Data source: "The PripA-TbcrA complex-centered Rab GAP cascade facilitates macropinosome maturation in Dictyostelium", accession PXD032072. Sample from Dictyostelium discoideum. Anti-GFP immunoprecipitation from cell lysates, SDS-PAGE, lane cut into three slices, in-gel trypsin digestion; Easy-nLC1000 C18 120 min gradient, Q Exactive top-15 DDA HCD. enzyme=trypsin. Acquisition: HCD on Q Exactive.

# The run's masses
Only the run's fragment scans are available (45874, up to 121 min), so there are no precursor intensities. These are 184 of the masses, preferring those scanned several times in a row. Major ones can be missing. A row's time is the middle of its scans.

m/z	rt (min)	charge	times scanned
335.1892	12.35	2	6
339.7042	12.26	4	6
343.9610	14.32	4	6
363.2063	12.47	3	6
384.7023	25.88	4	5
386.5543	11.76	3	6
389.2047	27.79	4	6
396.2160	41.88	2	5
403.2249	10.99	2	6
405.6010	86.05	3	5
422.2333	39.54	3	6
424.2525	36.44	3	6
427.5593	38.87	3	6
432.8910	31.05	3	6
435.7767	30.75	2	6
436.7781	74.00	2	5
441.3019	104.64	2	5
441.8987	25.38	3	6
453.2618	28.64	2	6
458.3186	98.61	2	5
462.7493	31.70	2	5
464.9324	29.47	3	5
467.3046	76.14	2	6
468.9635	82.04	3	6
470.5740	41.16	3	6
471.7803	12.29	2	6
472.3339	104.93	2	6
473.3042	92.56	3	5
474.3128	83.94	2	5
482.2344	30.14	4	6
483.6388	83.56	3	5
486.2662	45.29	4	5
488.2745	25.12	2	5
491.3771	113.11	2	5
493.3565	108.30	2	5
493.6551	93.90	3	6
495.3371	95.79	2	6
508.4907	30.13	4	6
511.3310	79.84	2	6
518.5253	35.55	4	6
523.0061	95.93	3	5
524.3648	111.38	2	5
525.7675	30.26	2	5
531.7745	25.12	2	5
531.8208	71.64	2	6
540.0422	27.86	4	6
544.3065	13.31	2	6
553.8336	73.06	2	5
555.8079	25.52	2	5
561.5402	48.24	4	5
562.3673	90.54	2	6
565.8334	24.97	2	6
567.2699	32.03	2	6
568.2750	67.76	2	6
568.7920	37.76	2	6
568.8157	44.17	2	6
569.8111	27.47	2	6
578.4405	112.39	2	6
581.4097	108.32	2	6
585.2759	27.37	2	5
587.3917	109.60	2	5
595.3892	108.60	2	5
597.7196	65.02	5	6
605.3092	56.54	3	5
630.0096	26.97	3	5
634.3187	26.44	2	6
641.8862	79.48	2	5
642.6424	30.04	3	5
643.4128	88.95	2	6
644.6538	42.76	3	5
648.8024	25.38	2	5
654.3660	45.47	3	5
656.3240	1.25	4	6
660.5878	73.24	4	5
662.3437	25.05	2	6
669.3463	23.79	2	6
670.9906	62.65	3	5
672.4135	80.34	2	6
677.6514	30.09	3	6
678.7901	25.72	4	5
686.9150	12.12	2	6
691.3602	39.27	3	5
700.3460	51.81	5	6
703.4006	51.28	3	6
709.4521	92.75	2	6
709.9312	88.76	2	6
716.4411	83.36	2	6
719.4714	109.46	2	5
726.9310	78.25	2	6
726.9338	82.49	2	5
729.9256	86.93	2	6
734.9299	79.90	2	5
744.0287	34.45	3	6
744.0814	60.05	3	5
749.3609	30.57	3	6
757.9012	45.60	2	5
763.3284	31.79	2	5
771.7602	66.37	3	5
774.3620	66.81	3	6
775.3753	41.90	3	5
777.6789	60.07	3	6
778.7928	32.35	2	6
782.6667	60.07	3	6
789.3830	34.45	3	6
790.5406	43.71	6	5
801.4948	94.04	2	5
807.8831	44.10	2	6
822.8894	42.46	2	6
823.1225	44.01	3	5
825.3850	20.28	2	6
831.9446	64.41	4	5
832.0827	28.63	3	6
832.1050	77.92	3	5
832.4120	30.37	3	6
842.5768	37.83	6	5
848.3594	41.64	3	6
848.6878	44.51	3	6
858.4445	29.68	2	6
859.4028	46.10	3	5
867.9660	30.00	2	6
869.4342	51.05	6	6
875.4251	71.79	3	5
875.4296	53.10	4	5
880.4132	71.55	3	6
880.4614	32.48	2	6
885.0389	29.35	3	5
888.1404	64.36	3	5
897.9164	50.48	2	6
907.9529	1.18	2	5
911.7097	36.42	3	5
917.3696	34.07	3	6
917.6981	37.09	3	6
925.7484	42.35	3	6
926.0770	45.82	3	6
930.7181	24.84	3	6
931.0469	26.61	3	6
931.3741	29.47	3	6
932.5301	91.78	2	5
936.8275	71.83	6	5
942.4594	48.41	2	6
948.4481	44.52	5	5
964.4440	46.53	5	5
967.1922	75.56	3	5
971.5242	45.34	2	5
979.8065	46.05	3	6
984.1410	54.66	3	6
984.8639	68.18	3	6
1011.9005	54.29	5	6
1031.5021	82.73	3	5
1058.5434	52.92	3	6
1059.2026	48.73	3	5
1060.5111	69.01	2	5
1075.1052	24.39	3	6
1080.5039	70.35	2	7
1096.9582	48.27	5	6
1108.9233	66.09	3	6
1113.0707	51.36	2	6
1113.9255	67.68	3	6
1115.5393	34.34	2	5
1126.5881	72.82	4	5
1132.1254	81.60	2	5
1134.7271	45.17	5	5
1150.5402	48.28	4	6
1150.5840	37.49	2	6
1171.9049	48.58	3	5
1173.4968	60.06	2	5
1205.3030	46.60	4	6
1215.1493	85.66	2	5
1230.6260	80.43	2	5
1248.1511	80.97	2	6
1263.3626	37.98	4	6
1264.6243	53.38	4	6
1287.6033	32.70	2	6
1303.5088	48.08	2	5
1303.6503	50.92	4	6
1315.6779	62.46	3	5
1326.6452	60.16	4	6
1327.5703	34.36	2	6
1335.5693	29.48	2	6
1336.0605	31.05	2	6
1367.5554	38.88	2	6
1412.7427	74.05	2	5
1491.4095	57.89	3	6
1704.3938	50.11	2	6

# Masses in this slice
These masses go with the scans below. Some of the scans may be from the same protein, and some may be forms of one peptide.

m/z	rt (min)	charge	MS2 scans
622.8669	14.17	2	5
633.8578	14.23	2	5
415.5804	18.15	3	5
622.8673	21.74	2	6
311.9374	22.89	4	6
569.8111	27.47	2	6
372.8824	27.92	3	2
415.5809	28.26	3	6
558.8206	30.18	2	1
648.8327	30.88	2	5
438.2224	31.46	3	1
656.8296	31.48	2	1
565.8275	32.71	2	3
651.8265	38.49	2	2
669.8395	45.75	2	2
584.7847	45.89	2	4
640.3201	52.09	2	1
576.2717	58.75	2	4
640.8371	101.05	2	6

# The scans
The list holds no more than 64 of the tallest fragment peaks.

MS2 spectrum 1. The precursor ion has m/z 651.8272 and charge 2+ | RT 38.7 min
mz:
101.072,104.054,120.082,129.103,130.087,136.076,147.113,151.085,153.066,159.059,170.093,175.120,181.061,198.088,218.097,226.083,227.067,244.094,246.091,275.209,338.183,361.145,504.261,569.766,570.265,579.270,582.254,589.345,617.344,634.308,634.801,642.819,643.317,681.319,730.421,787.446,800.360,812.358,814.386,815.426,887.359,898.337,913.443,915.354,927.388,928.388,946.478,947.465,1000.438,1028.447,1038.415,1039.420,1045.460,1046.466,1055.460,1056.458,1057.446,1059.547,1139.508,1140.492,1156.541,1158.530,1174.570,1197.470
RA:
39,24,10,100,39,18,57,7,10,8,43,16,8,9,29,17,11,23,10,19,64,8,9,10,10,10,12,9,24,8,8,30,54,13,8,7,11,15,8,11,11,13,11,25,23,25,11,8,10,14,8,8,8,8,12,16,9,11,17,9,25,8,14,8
Interpretation: QDLMEFEIKK and a sodium ion in place of a proton (+21.982 Da), position not fixed by the fragments - highly likely, 90%
Assigned peaks: 147.113: y1 | 275.209: y2 | 815.426: y6 | 946.478: y7 | 1059.547: y8 | 1174.570: y9 | 244.094: b2 | 915.354: b7 | 1028.447: b8 | 1156.541: b9 | 129.103: y1-H2O | 130.087: y1-NH3 | 579.270: y9-NH3²⁺ | 226.083: b2-H2O | 227.067: b2-NH3 | 898.337: b7-NH3 | 1139.508: b9-NH3 | 569.766: b9-H2O²⁺ | 570.265: b9-NH3²⁺ | 101.072: a1 | 887.359: a7 | 642.819: precursor-H2O²⁺ | 643.317: precursor-NH3²⁺ | 104.054: M immonium | 120.082: F immonium

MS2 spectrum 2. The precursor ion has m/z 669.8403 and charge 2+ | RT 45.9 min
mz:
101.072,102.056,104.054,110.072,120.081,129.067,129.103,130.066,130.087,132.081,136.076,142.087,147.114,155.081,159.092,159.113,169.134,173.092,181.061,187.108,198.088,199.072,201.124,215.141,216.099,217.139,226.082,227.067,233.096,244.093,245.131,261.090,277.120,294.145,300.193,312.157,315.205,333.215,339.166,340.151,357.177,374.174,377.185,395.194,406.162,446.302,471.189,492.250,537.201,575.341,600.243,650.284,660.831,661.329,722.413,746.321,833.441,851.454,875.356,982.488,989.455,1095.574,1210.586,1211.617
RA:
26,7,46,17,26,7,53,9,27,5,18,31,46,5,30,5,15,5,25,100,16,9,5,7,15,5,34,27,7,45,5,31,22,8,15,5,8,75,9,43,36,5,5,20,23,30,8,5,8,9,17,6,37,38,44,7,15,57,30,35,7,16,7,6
Against scan 1, the neutral mass is about 36.03 Da heavier. Shared peaks include scan 1's b2 and y1. Shifted by that mass: that scan's y6 to 851.454, y7 to 982.488, y8 to 1095.574, y9 to 1210.586.
Interpretation: QDLMEFEIK[Carboxymethyl]K - more likely than not, 75%; alternatively anything else - less likely, 25%
Assigned peaks: 147.114: y1 | 333.215: y2 | 446.302: y3 | 575.341: y4 | 722.413: y5 | 851.454: y6 | 982.488: y7 | 1095.574: y8 | 1210.586: y9 | 244.093: b2 | 357.177: b3 | 129.103: y1-H2O | 130.087: y1-NH3 | 315.205: y2-H2O | 833.441: y6-H2O | 226.082: b2-H2O | 227.067: b2-NH3 | 339.166: b3-H2O | 340.151: b3-NH3 | 471.189: b4-NH3 | 600.243: b5-NH3 | 746.321: b6-H2O | 875.356: b7-H2O | 101.072: a1 | 216.099: a2 | 660.831: precursor-H2O²⁺ | 661.329: precursor-NH3²⁺ | 217.139: int(LM-CO) | 233.096: int(ME-CO) | 245.131: int(LM) | 261.090: int(ME) | 277.120: int(EF) | 300.193: int(IK[Carboxymethyl]) | 374.174: int(LME) | 406.162: int(EFE) | 537.201: int(MEFE) | 102.056: E immonium | 104.054: M immonium | 120.081: F immonium

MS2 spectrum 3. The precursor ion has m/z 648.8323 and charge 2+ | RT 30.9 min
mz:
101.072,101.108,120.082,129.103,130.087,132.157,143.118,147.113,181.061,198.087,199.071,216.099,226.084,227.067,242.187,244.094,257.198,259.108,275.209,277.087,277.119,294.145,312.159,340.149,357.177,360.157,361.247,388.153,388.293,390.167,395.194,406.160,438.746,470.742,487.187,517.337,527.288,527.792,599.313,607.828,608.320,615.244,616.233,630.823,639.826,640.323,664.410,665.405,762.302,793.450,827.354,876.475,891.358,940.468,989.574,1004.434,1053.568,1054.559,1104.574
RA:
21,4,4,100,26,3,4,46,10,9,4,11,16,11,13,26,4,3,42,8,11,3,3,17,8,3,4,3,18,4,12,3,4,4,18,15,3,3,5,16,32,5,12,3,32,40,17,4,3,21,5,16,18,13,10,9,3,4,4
Against scan 1, the neutral mass is about 5.99 Da lighter. The peaks in common include that scan's b2, y1 and y2. Shifted by that mass: scan 1's y8 to 1053.568.
Interpretation: QDLM[Oxidation]EFEIKK - almost certain, 99%
Assigned peaks: 147.113: y1 | 275.209: y2 | 388.293: y3 | 517.337: y4 | 664.410: y5 | 793.450: y6 | 470.742: y7²⁺ | 1053.568: y8 | 527.288: y8²⁺ | 244.094: b2 | 357.177: b3 | 129.103: y1-H2O | 130.087: y1-NH3 | 257.198: y2-H2O | 438.746: y7-CH4SO²⁺ | 989.574: y8-CH4SO | 226.084: b2-H2O | 227.067: b2-NH3 | 340.149: b3-NH3 | 487.187: b4-NH3 | 615.244: b5-H2O | 616.233: b5-NH3 | 891.358: b7-H2O | 1004.434: b8-H2O | 101.072: a1 | 216.099: a2 | 639.826: precursor-H2O²⁺ | 640.323: precursor-NH3²⁺ | 242.187: int(IK) | 259.108: int(EF-H2O) | 277.087: int(M[Oxidation]E) | 277.119: int(EF) | 388.153: int(EFE-H2O) | 390.167: int(LM[Oxidation]E) | 406.160: int(EFE) | 101.108: K immonium | 120.082: F immonium | 527.792: y8²⁺ M+1

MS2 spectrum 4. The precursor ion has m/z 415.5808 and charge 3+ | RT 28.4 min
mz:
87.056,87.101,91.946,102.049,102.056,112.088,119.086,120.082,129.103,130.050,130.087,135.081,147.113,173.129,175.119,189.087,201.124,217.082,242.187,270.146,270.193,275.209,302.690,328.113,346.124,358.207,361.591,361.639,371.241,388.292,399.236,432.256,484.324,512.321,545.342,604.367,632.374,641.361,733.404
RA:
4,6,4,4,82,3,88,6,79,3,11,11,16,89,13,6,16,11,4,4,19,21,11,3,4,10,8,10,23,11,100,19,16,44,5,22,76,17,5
Interpretation: RLEIESEIKK - almost certain, 99%
Assigned peaks: 147.113: y1 | 275.209: y2 | 388.292: y3 | 604.367: y5 | 302.690: y5²⁺ | 733.404: y6 | 270.193: b2 | 399.236: b3 | 512.321: b4 | 641.361: b5 | 129.103: y1-H2O | 130.087: y1-NH3 | 358.207: y6-H2O²⁺ | 371.241: a3 | 484.324: a4 | 328.113: int(ESE-H2O) | 346.124: int(ESE) | 102.056: E immonium | 112.088: R-NH3 immonium

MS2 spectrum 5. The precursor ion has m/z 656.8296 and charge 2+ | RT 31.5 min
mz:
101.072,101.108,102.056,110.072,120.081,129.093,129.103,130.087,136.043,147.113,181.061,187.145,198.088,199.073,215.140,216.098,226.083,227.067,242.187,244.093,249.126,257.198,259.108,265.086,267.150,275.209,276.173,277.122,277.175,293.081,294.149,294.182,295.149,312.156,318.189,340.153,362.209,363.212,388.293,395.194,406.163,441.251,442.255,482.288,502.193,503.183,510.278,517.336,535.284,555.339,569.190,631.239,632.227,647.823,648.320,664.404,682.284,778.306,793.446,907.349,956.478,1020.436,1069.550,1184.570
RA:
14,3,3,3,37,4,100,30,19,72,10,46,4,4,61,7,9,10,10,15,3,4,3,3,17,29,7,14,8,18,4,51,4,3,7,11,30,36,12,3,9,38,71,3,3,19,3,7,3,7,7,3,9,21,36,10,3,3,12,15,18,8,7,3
Compared with scan 1, the neutral mass is about 10.00 Da heavier. Recurring here: that scan's b2, y1 and y2. Shifted by that mass: that scan's y7 to 956.478.
Interpretation: QDLM[Dioxidation]EFEIKK - highly likely, 90%
Assigned peaks: 147.113: y1 | 275.209: y2 | 388.293: y3 | 517.336: y4 | 664.404: y5 | 793.446: y6 | 956.478: y7 | 535.284: y8²⁺ | 244.093: b2 | 129.103: y1-H2O | 130.087: y1-NH3 | 257.198: y2-H2O | 226.083: b2-H2O | 227.067: b2-NH3 | 340.153: b3-NH3 | 502.193: b4-H2O | 503.183: b4-NH3 | 631.239: b5-H2O | 632.227: b5-NH3 | 778.306: b6-H2O | 907.349: b7-H2O | 1020.436: b8-H2O | 101.072: a1 | 216.098: a2 | 647.823: precursor-H2O²⁺ | 648.320: precursor-NH3²⁺ | 242.187: int(IK) | 249.126: int(LM[Dioxidation]-CO) | 265.086: int(M[Dioxidation]E-CO) | 277.122: int(LM[Dioxidation]) | 293.081: int(M[Dioxidation]E) | 406.163: int(LM[Dioxidation]E) | 569.190: int(M[Dioxidation]EFE) | 101.108: K immonium | 102.056: E immonium | 120.081: F immonium

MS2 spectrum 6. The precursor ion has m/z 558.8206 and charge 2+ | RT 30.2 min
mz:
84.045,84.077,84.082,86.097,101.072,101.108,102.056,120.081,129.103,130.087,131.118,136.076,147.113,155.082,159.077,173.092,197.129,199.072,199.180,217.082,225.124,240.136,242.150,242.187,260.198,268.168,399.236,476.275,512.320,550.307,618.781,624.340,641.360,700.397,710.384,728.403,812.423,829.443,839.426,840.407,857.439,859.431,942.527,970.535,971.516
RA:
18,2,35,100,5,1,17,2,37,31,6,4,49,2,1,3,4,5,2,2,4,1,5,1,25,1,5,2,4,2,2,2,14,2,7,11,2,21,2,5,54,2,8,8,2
Compared with scan 4, this peptide measures about 128.09 Da lighter. Recurring here: scan 4's b3, b4, b5 and y1. Moved by the same mass: scan 4's y3 to 260.198 (y2 here), y5 to 476.275 (y4 here).
Interpretation: RLEIESEIK - almost certain, 99%
Assigned peaks: 147.113: y1 | 260.198: y2 | 476.275: y4 | 399.236: b3 | 512.320: b4 | 641.360: b5 | 728.403: b6 | 857.439: b7 | 129.103: y1-H2O | 130.087: y1-NH3 | 242.187: y2-H2O | 624.340: b5-NH3 | 710.384: b6-H2O | 839.426: b7-H2O | 840.407: b7-NH3 | 700.397: a6 | 829.443: a7 | 550.307: precursor-NH3²⁺ | 199.072: int(ES-H2O) | 217.082: int(ES) | 84.045: E-H2O immonium | 84.082: K-NH3 immonium | 86.097: L/I immonium | 101.108: K immonium | 102.056: E immonium

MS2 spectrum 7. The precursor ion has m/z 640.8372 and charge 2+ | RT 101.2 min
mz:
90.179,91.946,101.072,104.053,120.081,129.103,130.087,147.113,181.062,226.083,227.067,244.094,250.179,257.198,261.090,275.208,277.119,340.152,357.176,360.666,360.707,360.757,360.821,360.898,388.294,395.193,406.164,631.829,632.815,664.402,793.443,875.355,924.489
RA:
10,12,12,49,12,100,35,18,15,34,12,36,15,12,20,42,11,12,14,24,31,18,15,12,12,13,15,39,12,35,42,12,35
Compared with scan 3, the neutral mass is about 15.99 Da lighter. Shared peaks include that scan's b2, b3, y1, y2, y3, y5 and y6.
Interpretation: QDLMEFEIKK - almost certain, 99%
Assigned peaks: 147.113: y1 | 275.208: y2 | 388.294: y3 | 664.402: y5 | 793.443: y6 | 924.489: y7 | 244.094: b2 | 357.176: b3 | 129.103: y1-H2O | 130.087: y1-NH3 | 257.198: y2-H2O | 226.083: b2-H2O | 227.067: b2-NH3 | 340.152: b3-NH3 | 875.355: b7-H2O | 101.072: a1 | 631.829: precursor-H2O²⁺ | 261.090: int(ME) | 277.119: int(EF) | 406.164: int(EFE) | 104.053: M immonium | 120.081: F immonium

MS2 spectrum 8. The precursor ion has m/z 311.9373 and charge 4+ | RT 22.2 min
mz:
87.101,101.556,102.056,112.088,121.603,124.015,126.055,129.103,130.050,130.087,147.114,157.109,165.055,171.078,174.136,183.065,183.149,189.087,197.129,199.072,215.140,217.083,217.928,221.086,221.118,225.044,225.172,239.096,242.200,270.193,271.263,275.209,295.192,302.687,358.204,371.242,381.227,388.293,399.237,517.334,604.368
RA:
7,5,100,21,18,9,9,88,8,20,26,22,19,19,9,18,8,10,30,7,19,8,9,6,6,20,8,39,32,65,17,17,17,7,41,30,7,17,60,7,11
The same neutral mass as scan 4, in a different charge state, but 6 min earlier. The peaks in common include scan 4's b2, b3, y1, y2, y3, y5 and y5²⁺.
Interpretation: RLEIESEIKK - almost certain, 99%
Assigned peaks: 147.114: y1 | 275.209: y2 | 388.293: y3 | 517.334: y4 | 604.368: y5 | 302.687: y5²⁺ | 270.193: b2 | 399.237: b3 | 129.103: y1-H2O | 130.087: y1-NH3 | 358.204: y6-H2O²⁺ | 381.227: b3-H2O | 242.200: a2 | 371.242: a3 | 102.056: E immonium | 112.088: R-NH3 immonium

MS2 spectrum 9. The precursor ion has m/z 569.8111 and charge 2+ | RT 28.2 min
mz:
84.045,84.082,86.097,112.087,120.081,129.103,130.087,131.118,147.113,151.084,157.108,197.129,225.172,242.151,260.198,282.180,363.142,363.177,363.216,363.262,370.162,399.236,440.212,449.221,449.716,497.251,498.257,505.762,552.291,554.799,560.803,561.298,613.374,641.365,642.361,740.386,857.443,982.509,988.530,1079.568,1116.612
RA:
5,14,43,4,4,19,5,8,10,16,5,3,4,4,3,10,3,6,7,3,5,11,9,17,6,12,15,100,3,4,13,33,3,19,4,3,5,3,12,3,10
Relative to scan 6, the neutral mass is about 21.98 Da heavier. The peaks in common include scan 6's b3, b5, y1 and y2. Moved by the same mass: that scan's y4 to 498.257.
Interpretation: RLEIESEIK with a sodium ion in place of a proton (+21.982 Da) (unlocalised) - highly likely, 90%
Assigned peaks: 147.113: y1 | 260.198: y2 | 498.257: y4 | 740.386: y6 | 982.509: y8 | 399.236: b3 | 641.365: b5 | 440.212: b7²⁺ | 129.103: y1-H2O | 130.087: y1-NH3 | 560.803: precursor-H2O²⁺ | 561.298: precursor-NH3²⁺ | 84.045: E-H2O immonium | 84.082: K-NH3 immonium | 86.097: L/I immonium | 112.087: R-NH3 immonium

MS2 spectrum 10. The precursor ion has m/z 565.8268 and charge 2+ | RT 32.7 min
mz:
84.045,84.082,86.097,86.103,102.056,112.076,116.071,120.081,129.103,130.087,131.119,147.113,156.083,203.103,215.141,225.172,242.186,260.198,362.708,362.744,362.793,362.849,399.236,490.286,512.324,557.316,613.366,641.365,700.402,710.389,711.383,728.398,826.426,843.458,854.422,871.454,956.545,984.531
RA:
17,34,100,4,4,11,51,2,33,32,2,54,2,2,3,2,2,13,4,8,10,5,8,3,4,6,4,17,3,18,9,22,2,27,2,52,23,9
Compared with scan 6, the neutral mass is about 14.01 Da heavier. Shared peaks include scan 6's b3, b4, b5, b6, y1 and y2. Shifted by that mass: that scan's b7 to 871.454, y4 to 490.286.
Interpretation: RLEIESE[Methyl]IK - highly likely, 90%
Assigned peaks: 147.113: y1 | 260.198: y2 | 490.286: y4 | 399.236: b3 | 512.324: b4 | 641.365: b5 | 728.398: b6 | 871.454: b7 | 984.531: b8 | 129.103: y1-H2O | 130.087: y1-NH3 | 242.186: y2-H2O | 710.389: b6-H2O | 854.422: b7-NH3 | 613.366: a5 | 700.402: a6 | 843.458: a7 | 956.545: a8 | 557.316: precursor-NH3²⁺ | 84.045: E-H2O immonium | 84.082: K-NH3 immonium | 86.097: L/I immonium | 102.056: E immonium

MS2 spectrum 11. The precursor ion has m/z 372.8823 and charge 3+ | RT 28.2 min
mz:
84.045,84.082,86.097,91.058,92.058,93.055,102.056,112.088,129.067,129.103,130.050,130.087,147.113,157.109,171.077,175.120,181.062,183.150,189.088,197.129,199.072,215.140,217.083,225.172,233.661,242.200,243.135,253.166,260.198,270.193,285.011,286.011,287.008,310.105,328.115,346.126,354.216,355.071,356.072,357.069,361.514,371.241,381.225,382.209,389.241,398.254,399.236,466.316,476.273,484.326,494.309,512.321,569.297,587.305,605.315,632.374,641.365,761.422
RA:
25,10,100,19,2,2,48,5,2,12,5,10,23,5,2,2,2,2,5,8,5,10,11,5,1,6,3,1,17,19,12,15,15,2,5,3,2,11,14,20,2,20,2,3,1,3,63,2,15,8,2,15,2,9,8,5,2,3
Same neutral mass as scan 6, in a different charge state, but 2 min earlier. The peaks in common include that scan's b3, b4, b5, y1, y2 and y4.
Interpretation: RLEIESEIK - almost certain, 99%
Assigned peaks: 147.113: y1 | 260.198: y2 | 389.241: y3 | 476.273: y4 | 605.315: y5 | 270.193: b2 | 399.236: b3 | 512.321: b4 | 641.365: b5 | 129.103: y1-H2O | 130.087: y1-NH3 | 587.305: y5-H2O | 253.166: b2-NH3 | 381.225: b3-H2O | 382.209: b3-NH3 | 494.309: b4-H2O | 242.200: a2 | 371.241: a3 | 484.326: a4 | 189.088: int(ES-CO) | 199.072: int(ES-H2O) | 215.140: int(LE-CO) | 217.083: int(ES) | 243.135: int(LE) | 328.115: int(ESE-H2O) | 346.126: int(ESE) | 84.045: E-H2O immonium | 84.082: K-NH3 immonium | 86.097: L/I immonium | 102.056: E immonium | 112.088: R-NH3 immonium

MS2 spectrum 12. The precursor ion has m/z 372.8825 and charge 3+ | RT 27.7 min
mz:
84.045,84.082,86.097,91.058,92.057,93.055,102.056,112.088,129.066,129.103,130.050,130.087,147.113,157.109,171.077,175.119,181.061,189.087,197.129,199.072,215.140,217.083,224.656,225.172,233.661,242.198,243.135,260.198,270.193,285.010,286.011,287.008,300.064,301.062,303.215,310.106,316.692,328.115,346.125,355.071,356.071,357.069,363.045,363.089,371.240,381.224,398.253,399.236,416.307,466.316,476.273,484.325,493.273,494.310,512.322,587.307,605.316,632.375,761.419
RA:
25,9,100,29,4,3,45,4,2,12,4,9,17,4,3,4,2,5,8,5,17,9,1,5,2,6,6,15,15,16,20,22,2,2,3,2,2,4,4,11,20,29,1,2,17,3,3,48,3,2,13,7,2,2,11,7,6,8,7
The same precursor as scan 11 and at about the same time. Recurring here: scan 11's b2, b3, b4, y1, y2, y4 and y5.
Interpretation: RLEIESEIK - almost certain, 99%
Assigned peaks: 147.113: y1 | 260.198: y2 | 476.273: y4 | 605.316: y5 | 270.193: b2 | 399.236: b3 | 512.322: b4 | 129.103: y1-H2O | 130.087: y1-NH3 | 587.307: y5-H2O | 381.224: b3-H2O | 494.310: b4-H2O | 242.198: a2 | 371.240: a3 | 484.325: a4 | 189.087: int(ES-CO) | 199.072: int(ES-H2O) | 215.140: int(LE-CO) | 217.083: int(ES) | 243.135: int(LE) | 328.115: int(ESE-H2O) | 346.125: int(ESE) | 84.045: E-H2O immonium | 84.082: K-NH3 immonium | 86.097: L/I immonium | 102.056: E immonium | 112.088: R-NH3 immonium

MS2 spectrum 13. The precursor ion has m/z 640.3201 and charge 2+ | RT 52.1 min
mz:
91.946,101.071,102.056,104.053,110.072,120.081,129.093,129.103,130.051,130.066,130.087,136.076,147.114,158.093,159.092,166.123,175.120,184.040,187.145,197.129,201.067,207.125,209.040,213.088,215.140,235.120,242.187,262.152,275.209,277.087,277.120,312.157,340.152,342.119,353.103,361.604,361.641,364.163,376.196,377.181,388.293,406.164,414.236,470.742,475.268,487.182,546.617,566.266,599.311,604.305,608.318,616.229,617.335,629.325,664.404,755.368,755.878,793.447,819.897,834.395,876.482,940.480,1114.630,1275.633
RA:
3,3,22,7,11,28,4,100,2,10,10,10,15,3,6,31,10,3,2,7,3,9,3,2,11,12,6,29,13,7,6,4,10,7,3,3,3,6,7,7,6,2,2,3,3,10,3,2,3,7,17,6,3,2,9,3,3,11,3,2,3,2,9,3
Relative to scan 3, this peptide measures about 17.02 Da lighter. Shared peaks include scan 3's y1, y2, y3, y5, y6 and y7²⁺. Shifted by that mass: that scan's b3 to 340.152.
Interpretation: [Gln->pyro-Glu]-QDLM[Oxidation]EFEIKK - almost certain, 99%
Assigned peaks: 147.114: y1 | 275.209: y2 | 388.293: y3 | 664.404: y5 | 793.447: y6 | 940.480: y7 | 470.742: y7²⁺ | 340.152: b3 | 487.182: b4 | 616.229: b5 | 129.103: y1-H2O | 130.087: y1-NH3 | 876.482: y7-CH4SO | 312.157: a3 | 608.318: precursor-CH4SO²⁺ | 406.164: int(EFE) | 101.071: Q immonium | 102.056: E immonium | 104.053: M immonium | 120.081: F immonium

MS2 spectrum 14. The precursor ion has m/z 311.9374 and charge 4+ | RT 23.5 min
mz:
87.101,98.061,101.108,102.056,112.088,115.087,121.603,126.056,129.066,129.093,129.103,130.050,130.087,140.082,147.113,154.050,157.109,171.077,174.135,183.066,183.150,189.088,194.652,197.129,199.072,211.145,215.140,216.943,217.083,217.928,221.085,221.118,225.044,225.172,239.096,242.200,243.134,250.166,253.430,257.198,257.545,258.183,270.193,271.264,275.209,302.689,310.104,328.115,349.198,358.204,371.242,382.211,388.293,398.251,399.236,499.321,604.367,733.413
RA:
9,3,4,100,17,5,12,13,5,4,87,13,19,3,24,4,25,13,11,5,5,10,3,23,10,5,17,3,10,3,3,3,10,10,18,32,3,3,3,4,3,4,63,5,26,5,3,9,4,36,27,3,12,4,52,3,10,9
The same neutral mass as scan 4, in a different charge state, but 5 min earlier. Shared peaks include that scan's b2, b3, y1, y2, y3, y5, y5²⁺ and y6.
Interpretation: RLEIESEIKK - almost certain, 99%
Assigned peaks: 147.113: y1 | 275.209: y2 | 388.293: y3 | 194.652: y3²⁺ | 604.367: y5 | 302.689: y5²⁺ | 733.413: y6 | 270.193: b2 | 399.236: b3 | 129.103: y1-H2O | 130.087: y1-NH3 | 257.198: y2-H2O | 258.183: y2-NH3 | 499.321: y4-H2O | 250.166: y4-H2O²⁺ | 358.204: y6-H2O²⁺ | 382.211: b3-NH3 | 242.200: a2 | 371.242: a3 | 189.088: int(ES-CO) | 199.072: int(ES-H2O) | 215.140: int(LE-CO) | 217.083: int(ES) | 243.134: int(LE) | 101.108: K immonium | 102.056: E immonium | 112.088: R-NH3 immonium

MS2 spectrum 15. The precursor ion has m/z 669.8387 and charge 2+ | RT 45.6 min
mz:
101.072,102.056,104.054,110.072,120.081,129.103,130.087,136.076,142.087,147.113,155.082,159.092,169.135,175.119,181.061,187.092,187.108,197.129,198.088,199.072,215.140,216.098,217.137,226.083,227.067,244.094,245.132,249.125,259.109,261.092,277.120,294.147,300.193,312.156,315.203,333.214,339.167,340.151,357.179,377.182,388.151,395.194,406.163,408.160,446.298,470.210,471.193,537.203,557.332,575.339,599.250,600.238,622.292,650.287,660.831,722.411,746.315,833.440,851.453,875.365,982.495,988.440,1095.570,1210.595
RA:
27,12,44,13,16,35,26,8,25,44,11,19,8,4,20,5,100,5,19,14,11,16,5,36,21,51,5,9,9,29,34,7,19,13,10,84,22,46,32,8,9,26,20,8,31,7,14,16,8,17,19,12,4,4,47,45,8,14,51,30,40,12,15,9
Relative to scan 7, the neutral mass is about 58.00 Da heavier. Shared peaks include scan 7's b2, b3 and y1. Moved by the same mass: that scan's y2 to 333.214, y3 to 446.298, y5 to 722.411, y6 to 851.453, y7 to 982.495.
Interpretation: QDLMEFEIK[Carboxymethyl]K - more likely than not, 75%; alternatively anything else - less likely, 25%
Assigned peaks: 147.113: y1 | 333.214: y2 | 446.298: y3 | 575.339: y4 | 722.411: y5 | 851.453: y6 | 982.495: y7 | 1095.570: y8 | 1210.595: y9 | 244.094: b2 | 357.179: b3 | 129.103: y1-H2O | 130.087: y1-NH3 | 315.203: y2-H2O | 557.332: y4-H2O | 833.440: y6-H2O | 226.083: b2-H2O | 227.067: b2-NH3 | 339.167: b3-H2O | 340.151: b3-NH3 | 470.210: b4-H2O | 471.193: b4-NH3 | 599.250: b5-H2O | 600.238: b5-NH3 | 746.315: b6-H2O | 875.365: b7-H2O | 988.440: b8-H2O | 101.072: a1 | 216.098: a2 | 660.831: precursor-H2O²⁺ | 217.137: int(LM-CO) | 245.132: int(LM) | 249.125: int(EF-CO) | 259.109: int(EF-H2O) | 261.092: int(ME) | 277.120: int(EF) | 300.193: int(IK[Carboxymethyl]) | 388.151: int(EFE-H2O) | 406.163: int(EFE) | 408.160: int(MEF) | 537.203: int(MEFE) | 102.056: E immonium | 104.054: M immonium | 120.081: F immonium

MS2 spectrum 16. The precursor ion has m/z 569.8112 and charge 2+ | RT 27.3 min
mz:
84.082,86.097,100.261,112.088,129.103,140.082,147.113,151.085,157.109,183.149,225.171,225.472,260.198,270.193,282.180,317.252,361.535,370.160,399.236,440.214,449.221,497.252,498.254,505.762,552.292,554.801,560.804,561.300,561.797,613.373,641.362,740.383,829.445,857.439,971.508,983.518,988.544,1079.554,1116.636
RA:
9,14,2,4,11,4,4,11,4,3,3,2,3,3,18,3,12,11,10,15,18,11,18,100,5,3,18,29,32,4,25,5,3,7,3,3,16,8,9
The same precursor as scan 9. Shared peaks include scan 9's b3, b5, b7²⁺, y1, y2, y4 and y6.
Interpretation: RLEIESEIK with a sodium ion in place of a proton (+21.982 Da); the site is not settled - highly likely, 90%
Assigned peaks: 147.113: y1 | 260.198: y2 | 498.254: y4 | 740.383: y6 | 270.193: b2 | 399.236: b3 | 641.362: b5 | 440.214: b7²⁺ | 129.103: y1-H2O | 560.804: precursor-H2O²⁺ | 561.300: precursor-NH3²⁺ | 84.082: K-NH3 immonium | 86.097: L/I immonium | 112.088: R-NH3 immonium | 561.797: precursor-NH3²⁺ M+1

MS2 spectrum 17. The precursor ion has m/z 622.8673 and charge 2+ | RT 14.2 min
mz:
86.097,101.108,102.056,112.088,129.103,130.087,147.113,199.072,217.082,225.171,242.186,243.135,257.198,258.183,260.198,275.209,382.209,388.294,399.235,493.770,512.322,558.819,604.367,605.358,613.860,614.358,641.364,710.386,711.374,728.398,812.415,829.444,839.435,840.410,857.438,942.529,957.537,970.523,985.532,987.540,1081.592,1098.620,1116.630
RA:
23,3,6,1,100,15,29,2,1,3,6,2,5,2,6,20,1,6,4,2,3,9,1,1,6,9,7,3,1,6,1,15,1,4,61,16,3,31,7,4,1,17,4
The same neutral mass as scan 8, at another charge, but 8 min earlier. The peaks in common include scan 8's b3, y1, y2, y3 and y5.
Interpretation: RLEIESEIKK - almost certain, 99%
Assigned peaks: 147.113: y1 | 275.209: y2 | 388.294: y3 | 604.367: y5 | 399.235: b3 | 512.322: b4 | 641.364: b5 | 728.398: b6 | 857.438: b7 | 970.523: b8 | 1098.620: b9 | 129.103: y1-H2O | 130.087: y1-NH3 | 257.198: y2-H2O | 258.183: y2-NH3 | 382.209: b3-NH3 | 710.386: b6-H2O | 711.374: b6-NH3 | 839.435: b7-H2O | 840.410: b7-NH3 | 1081.592: b9-NH3 | 829.444: a7 | 942.529: a8 | 613.860: precursor-H2O²⁺ | 614.358: precursor-NH3²⁺ | 199.072: int(ES-H2O) | 217.082: int(ES) | 242.186: int(IK) | 243.135: int(LE) | 86.097: L/I immonium | 101.108: K immonium | 102.056: E immonium | 112.088: R-NH3 immonium

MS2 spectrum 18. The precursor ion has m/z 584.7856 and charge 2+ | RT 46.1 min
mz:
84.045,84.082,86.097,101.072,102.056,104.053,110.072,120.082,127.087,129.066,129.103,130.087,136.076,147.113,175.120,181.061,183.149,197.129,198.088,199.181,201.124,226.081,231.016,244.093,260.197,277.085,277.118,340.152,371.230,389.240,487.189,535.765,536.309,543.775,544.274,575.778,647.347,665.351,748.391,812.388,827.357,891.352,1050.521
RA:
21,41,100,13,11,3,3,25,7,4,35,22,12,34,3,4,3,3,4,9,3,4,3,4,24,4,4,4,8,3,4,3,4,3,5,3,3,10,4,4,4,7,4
Compared with scan 3, the neutral mass is about 128.09 Da lighter. Recurring here: scan 3's b2 and y1. Moved by the same mass: scan 3's y3 to 260.197 (y2 here), y4 to 389.240 (y3 here), y5 to 536.309 (y4 here), y6 to 665.351 (y5 here).
Interpretation: QDLM[Oxidation]EFEIK - almost certain, 99%
Assigned peaks: 147.113: y1 | 260.197: y2 | 389.240: y3 | 536.309: y4 | 665.351: y5 | 812.388: y6 | 244.093: b2 | 129.103: y1-H2O | 130.087: y1-NH3 | 371.230: y3-H2O | 647.347: y5-H2O | 748.391: y6-CH4SO | 226.081: b2-H2O | 340.152: b3-NH3 | 487.189: b4-NH3 | 891.352: b7-H2O | 101.072: a1 | 575.778: precursor-H2O²⁺ | 277.085: int(M[Oxidation]E) | 277.118: int(EF) | 84.045: E-H2O immonium | 84.082: K-NH3 immonium | 86.097: L/I immonium | 102.056: E immonium | 104.053: M immonium | 120.082: F immonium

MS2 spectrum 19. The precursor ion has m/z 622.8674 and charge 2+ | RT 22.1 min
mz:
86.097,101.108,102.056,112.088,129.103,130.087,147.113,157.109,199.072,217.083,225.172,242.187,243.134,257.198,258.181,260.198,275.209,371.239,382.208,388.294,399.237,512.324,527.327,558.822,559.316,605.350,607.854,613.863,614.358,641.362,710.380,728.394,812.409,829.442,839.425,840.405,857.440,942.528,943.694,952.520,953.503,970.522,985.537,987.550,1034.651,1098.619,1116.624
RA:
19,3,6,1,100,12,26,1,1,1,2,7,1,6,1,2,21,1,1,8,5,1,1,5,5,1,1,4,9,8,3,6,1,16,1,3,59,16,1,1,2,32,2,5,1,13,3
The same neutral mass as scan 8, in a different charge state and at about the same time. Shared peaks include that scan's b3, y1, y2 and y3.
Interpretation: RLEIESEIKK - almost certain, 99%
Assigned peaks: 147.113: y1 | 275.209: y2 | 388.294: y3 | 399.237: b3 | 512.324: b4 | 641.362: b5 | 728.394: b6 | 857.440: b7 | 970.522: b8 | 1098.619: b9 | 129.103: y1-H2O | 130.087: y1-NH3 | 257.198: y2-H2O | 258.181: y2-NH3 | 382.208: b3-NH3 | 710.380: b6-H2O | 839.425: b7-H2O | 840.405: b7-NH3 | 952.520: b8-H2O | 953.503: b8-NH3 | 371.239: a3 | 829.442: a7 | 942.528: a8 | 613.863: precursor-H2O²⁺ | 614.358: precursor-NH3²⁺ | 199.072: int(ES-H2O) | 217.083: int(ES) | 242.187: int(IK) | 243.134: int(LE) | 86.097: L/I immonium | 101.108: K immonium | 102.056: E immonium | 112.088: R-NH3 immonium

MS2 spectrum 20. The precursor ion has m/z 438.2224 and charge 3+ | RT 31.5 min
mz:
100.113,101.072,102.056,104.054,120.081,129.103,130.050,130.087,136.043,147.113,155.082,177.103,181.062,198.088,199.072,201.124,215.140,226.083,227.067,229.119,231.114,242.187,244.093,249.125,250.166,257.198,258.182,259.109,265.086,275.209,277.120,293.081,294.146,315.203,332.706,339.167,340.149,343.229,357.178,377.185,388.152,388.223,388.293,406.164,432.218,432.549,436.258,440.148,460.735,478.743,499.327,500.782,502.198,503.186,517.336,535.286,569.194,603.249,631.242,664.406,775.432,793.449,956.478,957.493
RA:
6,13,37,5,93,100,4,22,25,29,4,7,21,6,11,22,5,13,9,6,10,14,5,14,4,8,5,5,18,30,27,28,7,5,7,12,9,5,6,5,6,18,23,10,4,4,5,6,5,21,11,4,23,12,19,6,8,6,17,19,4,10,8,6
Same neutral mass as scan 5, at another charge and at about the same time. Recurring here: that scan's y1, y2, y3, y4, y5, y6, y7 and y8²⁺.
Interpretation: QDLM[Dioxidation]EFEIKK - highly likely, 90%
Assigned peaks: 147.113: y1 | 275.209: y2 | 388.293: y3 | 517.336: y4 | 664.406: y5 | 332.706: y5²⁺ | 793.449: y6 | 956.478: y7 | 478.743: y7²⁺ | 535.286: y8²⁺ | 244.093: b2 | 357.178: b3 | 129.103: y1-H2O | 130.087: y1-NH3 | 257.198: y2-H2O | 258.182: y2-NH3 | 499.327: y4-H2O | 250.166: y4-H2O²⁺ | 775.432: y6-H2O | 388.223: y6-H2O²⁺ | 226.083: b2-H2O | 227.067: b2-NH3 | 339.167: b3-H2O | 340.149: b3-NH3 | 502.198: b4-H2O | 503.186: b4-NH3 | 631.242: b5-H2O | 101.072: a1 | 432.218: precursor-H2O³⁺ | 432.549: precursor-NH3³⁺ | 201.124: int(DL-CO) | 229.119: int(DL) | 242.187: int(IK) | 249.125: int(LM[Dioxidation]-CO) | 265.086: int(M[Dioxidation]E-CO) | 277.120: int(LM[Dioxidation]) | 293.081: int(M[Dioxidation]E) | 406.164: int(LM[Dioxidation]E) | 440.148: int(M[Dioxidation]EF) | 569.194: int(M[Dioxidation]EFE) | 102.056: E immonium | 104.054: M immonium | 120.081: F immonium

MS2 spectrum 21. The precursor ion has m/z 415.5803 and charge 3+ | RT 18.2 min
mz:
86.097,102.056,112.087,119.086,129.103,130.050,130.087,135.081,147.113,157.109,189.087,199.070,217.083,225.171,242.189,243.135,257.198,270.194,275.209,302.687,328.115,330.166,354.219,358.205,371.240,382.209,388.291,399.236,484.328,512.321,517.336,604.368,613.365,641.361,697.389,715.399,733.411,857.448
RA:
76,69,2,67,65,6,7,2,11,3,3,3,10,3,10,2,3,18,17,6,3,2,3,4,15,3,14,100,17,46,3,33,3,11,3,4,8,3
Same neutral mass as scan 17, at another charge, but 4 min later. The peaks in common include scan 17's b3, b4, b5, y1, y2, y3 and y5.
Interpretation: RLEIESEIKK - almost certain, 99%
Assigned peaks: 147.113: y1 | 275.209: y2 | 388.291: y3 | 517.336: y4 | 604.368: y5 | 302.687: y5²⁺ | 733.411: y6 | 270.194: b2 | 399.236: b3 | 512.321: b4 | 641.361: b5 | 129.103: y1-H2O | 130.087: y1-NH3 | 257.198: y2-H2O | 715.399: y6-H2O | 358.205: y6-H2O²⁺ | 382.209: b3-NH3 | 371.240: a3 | 484.328: a4 | 613.365: a5 | 189.087: int(ES-CO) | 199.070: int(ES-H2O) | 217.083: int(ES) | 242.189: int(IK) | 243.135: int(LE) | 330.166: int(IES) | 86.097: L/I immonium | 102.056: E immonium | 112.087: R-NH3 immonium

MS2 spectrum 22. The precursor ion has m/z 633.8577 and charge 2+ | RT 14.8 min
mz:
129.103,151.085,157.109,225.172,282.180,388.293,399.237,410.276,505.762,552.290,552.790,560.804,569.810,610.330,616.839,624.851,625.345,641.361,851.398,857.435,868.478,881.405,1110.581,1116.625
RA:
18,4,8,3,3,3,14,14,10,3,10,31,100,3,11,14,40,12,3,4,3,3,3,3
Relative to scan 4, the neutral mass is about 21.98 Da heavier. Recurring here: that scan's b3, b5 and y3.
Interpretation: RLEIESEIKK + a sodium ion in place of a proton (+21.982 Da) (site open) - highly likely, 90%
Assigned peaks: 388.293: y3 | 868.478: y7 | 399.237: b3 | 641.361: b5 | 560.804: b9²⁺ | 129.103: y1-H2O | 552.290: b9-NH3²⁺ | 624.851: precursor-H2O²⁺ | 625.345: precursor-NH3²⁺

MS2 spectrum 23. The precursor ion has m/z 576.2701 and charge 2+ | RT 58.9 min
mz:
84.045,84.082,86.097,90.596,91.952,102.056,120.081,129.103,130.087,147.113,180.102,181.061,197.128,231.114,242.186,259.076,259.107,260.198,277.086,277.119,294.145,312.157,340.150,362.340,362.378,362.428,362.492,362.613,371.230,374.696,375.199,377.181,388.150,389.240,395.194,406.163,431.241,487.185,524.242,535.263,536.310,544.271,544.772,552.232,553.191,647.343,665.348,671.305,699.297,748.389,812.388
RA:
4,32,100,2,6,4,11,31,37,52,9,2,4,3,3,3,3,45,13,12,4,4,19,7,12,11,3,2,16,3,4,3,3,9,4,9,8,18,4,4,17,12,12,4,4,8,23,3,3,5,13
Relative to scan 18, the neutral mass is about 17.03 Da lighter. Recurring here: that scan's y1, y2, y3, y4, y5 and y6.
Interpretation: [Gln->pyro-Glu]-QDLM[Oxidation]EFEIK - almost certain, 99%
Assigned peaks: 147.113: y1 | 260.198: y2 | 389.240: y3 | 536.310: y4 | 665.348: y5 | 812.388: y6 | 340.150: b3 | 487.185: b4 | 129.103: y1-H2O | 130.087: y1-NH3 | 242.186: y2-H2O | 371.230: y3-H2O | 647.343: y5-H2O | 748.389: y6-CH4SO | 552.232: b5-CH4SO | 699.297: b6-CH4SO | 84.045: a1 | 312.157: a3 | 544.271: precursor-CH4SO²⁺ | 259.076: int(M[Oxidation]E-H2O) | 259.107: int(EF-H2O) | 277.086: int(M[Oxidation]E) | 277.119: int(EF) | 388.150: int(EFE-H2O) | 406.163: int(EFE) | 84.082: K-NH3 immonium | 86.097: L/I immonium | 102.056: E immonium | 120.081: F immonium | 544.772: precursor-CH4SO²⁺ M+1

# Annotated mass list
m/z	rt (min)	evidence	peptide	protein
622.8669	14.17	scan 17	RLEIESEIKK	DDB_G0275795
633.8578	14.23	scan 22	RLEIESEIKK plus a sodium ion in place of a proton (+21.982 Da), site not determined	DDB_G0275795
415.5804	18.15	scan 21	RLEIESEIKK	DDB_G0275795
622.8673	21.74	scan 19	RLEIESEIKK	DDB_G0275795
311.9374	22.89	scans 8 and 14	RLEIESEIKK	DDB_G0275795
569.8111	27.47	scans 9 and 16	RLEIESEIK and a sodium ion in place of a proton (+21.982 Da), position not fixed by the fragments	DDB_G0275795
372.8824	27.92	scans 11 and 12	RLEIESEIK	DDB_G0275795
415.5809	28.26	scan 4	RLEIESEIKK	DDB_G0275795
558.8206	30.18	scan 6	RLEIESEIK	DDB_G0275795
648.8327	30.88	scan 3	QDLM[Oxidation]EFEIKK	DDB_G0275795
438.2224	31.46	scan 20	QDLM[Dioxidation]EFEIKK	DDB_G0275795
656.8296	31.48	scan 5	QDLM[Dioxidation]EFEIKK	DDB_G0275795
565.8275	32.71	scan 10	RLEIESE[Methyl]IK	DDB_G0275795
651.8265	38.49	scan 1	QDLMEFEIKK with a sodium ion in place of a proton (+21.982 Da); the site is not settled	DDB_G0275795
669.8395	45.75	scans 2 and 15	QDLMEFEIK[Carboxymethyl]K (uncertain)	DDB_G0275795, if the peptide is right
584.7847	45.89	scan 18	QDLM[Oxidation]EFEIK	DDB_G0275795
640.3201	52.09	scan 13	[Gln->pyro-Glu]-QDLM[Oxidation]EFEIKK	DDB_G0275795
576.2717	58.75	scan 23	[Gln->pyro-Glu]-QDLM[Oxidation]EFEIK	DDB_G0275795
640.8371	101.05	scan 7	QDLMEFEIKK	DDB_G0275795

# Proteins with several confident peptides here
- Scans 1, 3, 4, 5, 6, 7, 8, 9, 10, 11, 12, 13, 14, 16, 17, 18, 19, 20, 21, 22 and 23: 4 peptides of PH domain-containing protein DDB_G0275795 (DDB_G0275795, Q1ZXL0). These scans cover residues 498-517 of its 808 residues. Scans 2 and 15 may belong here too.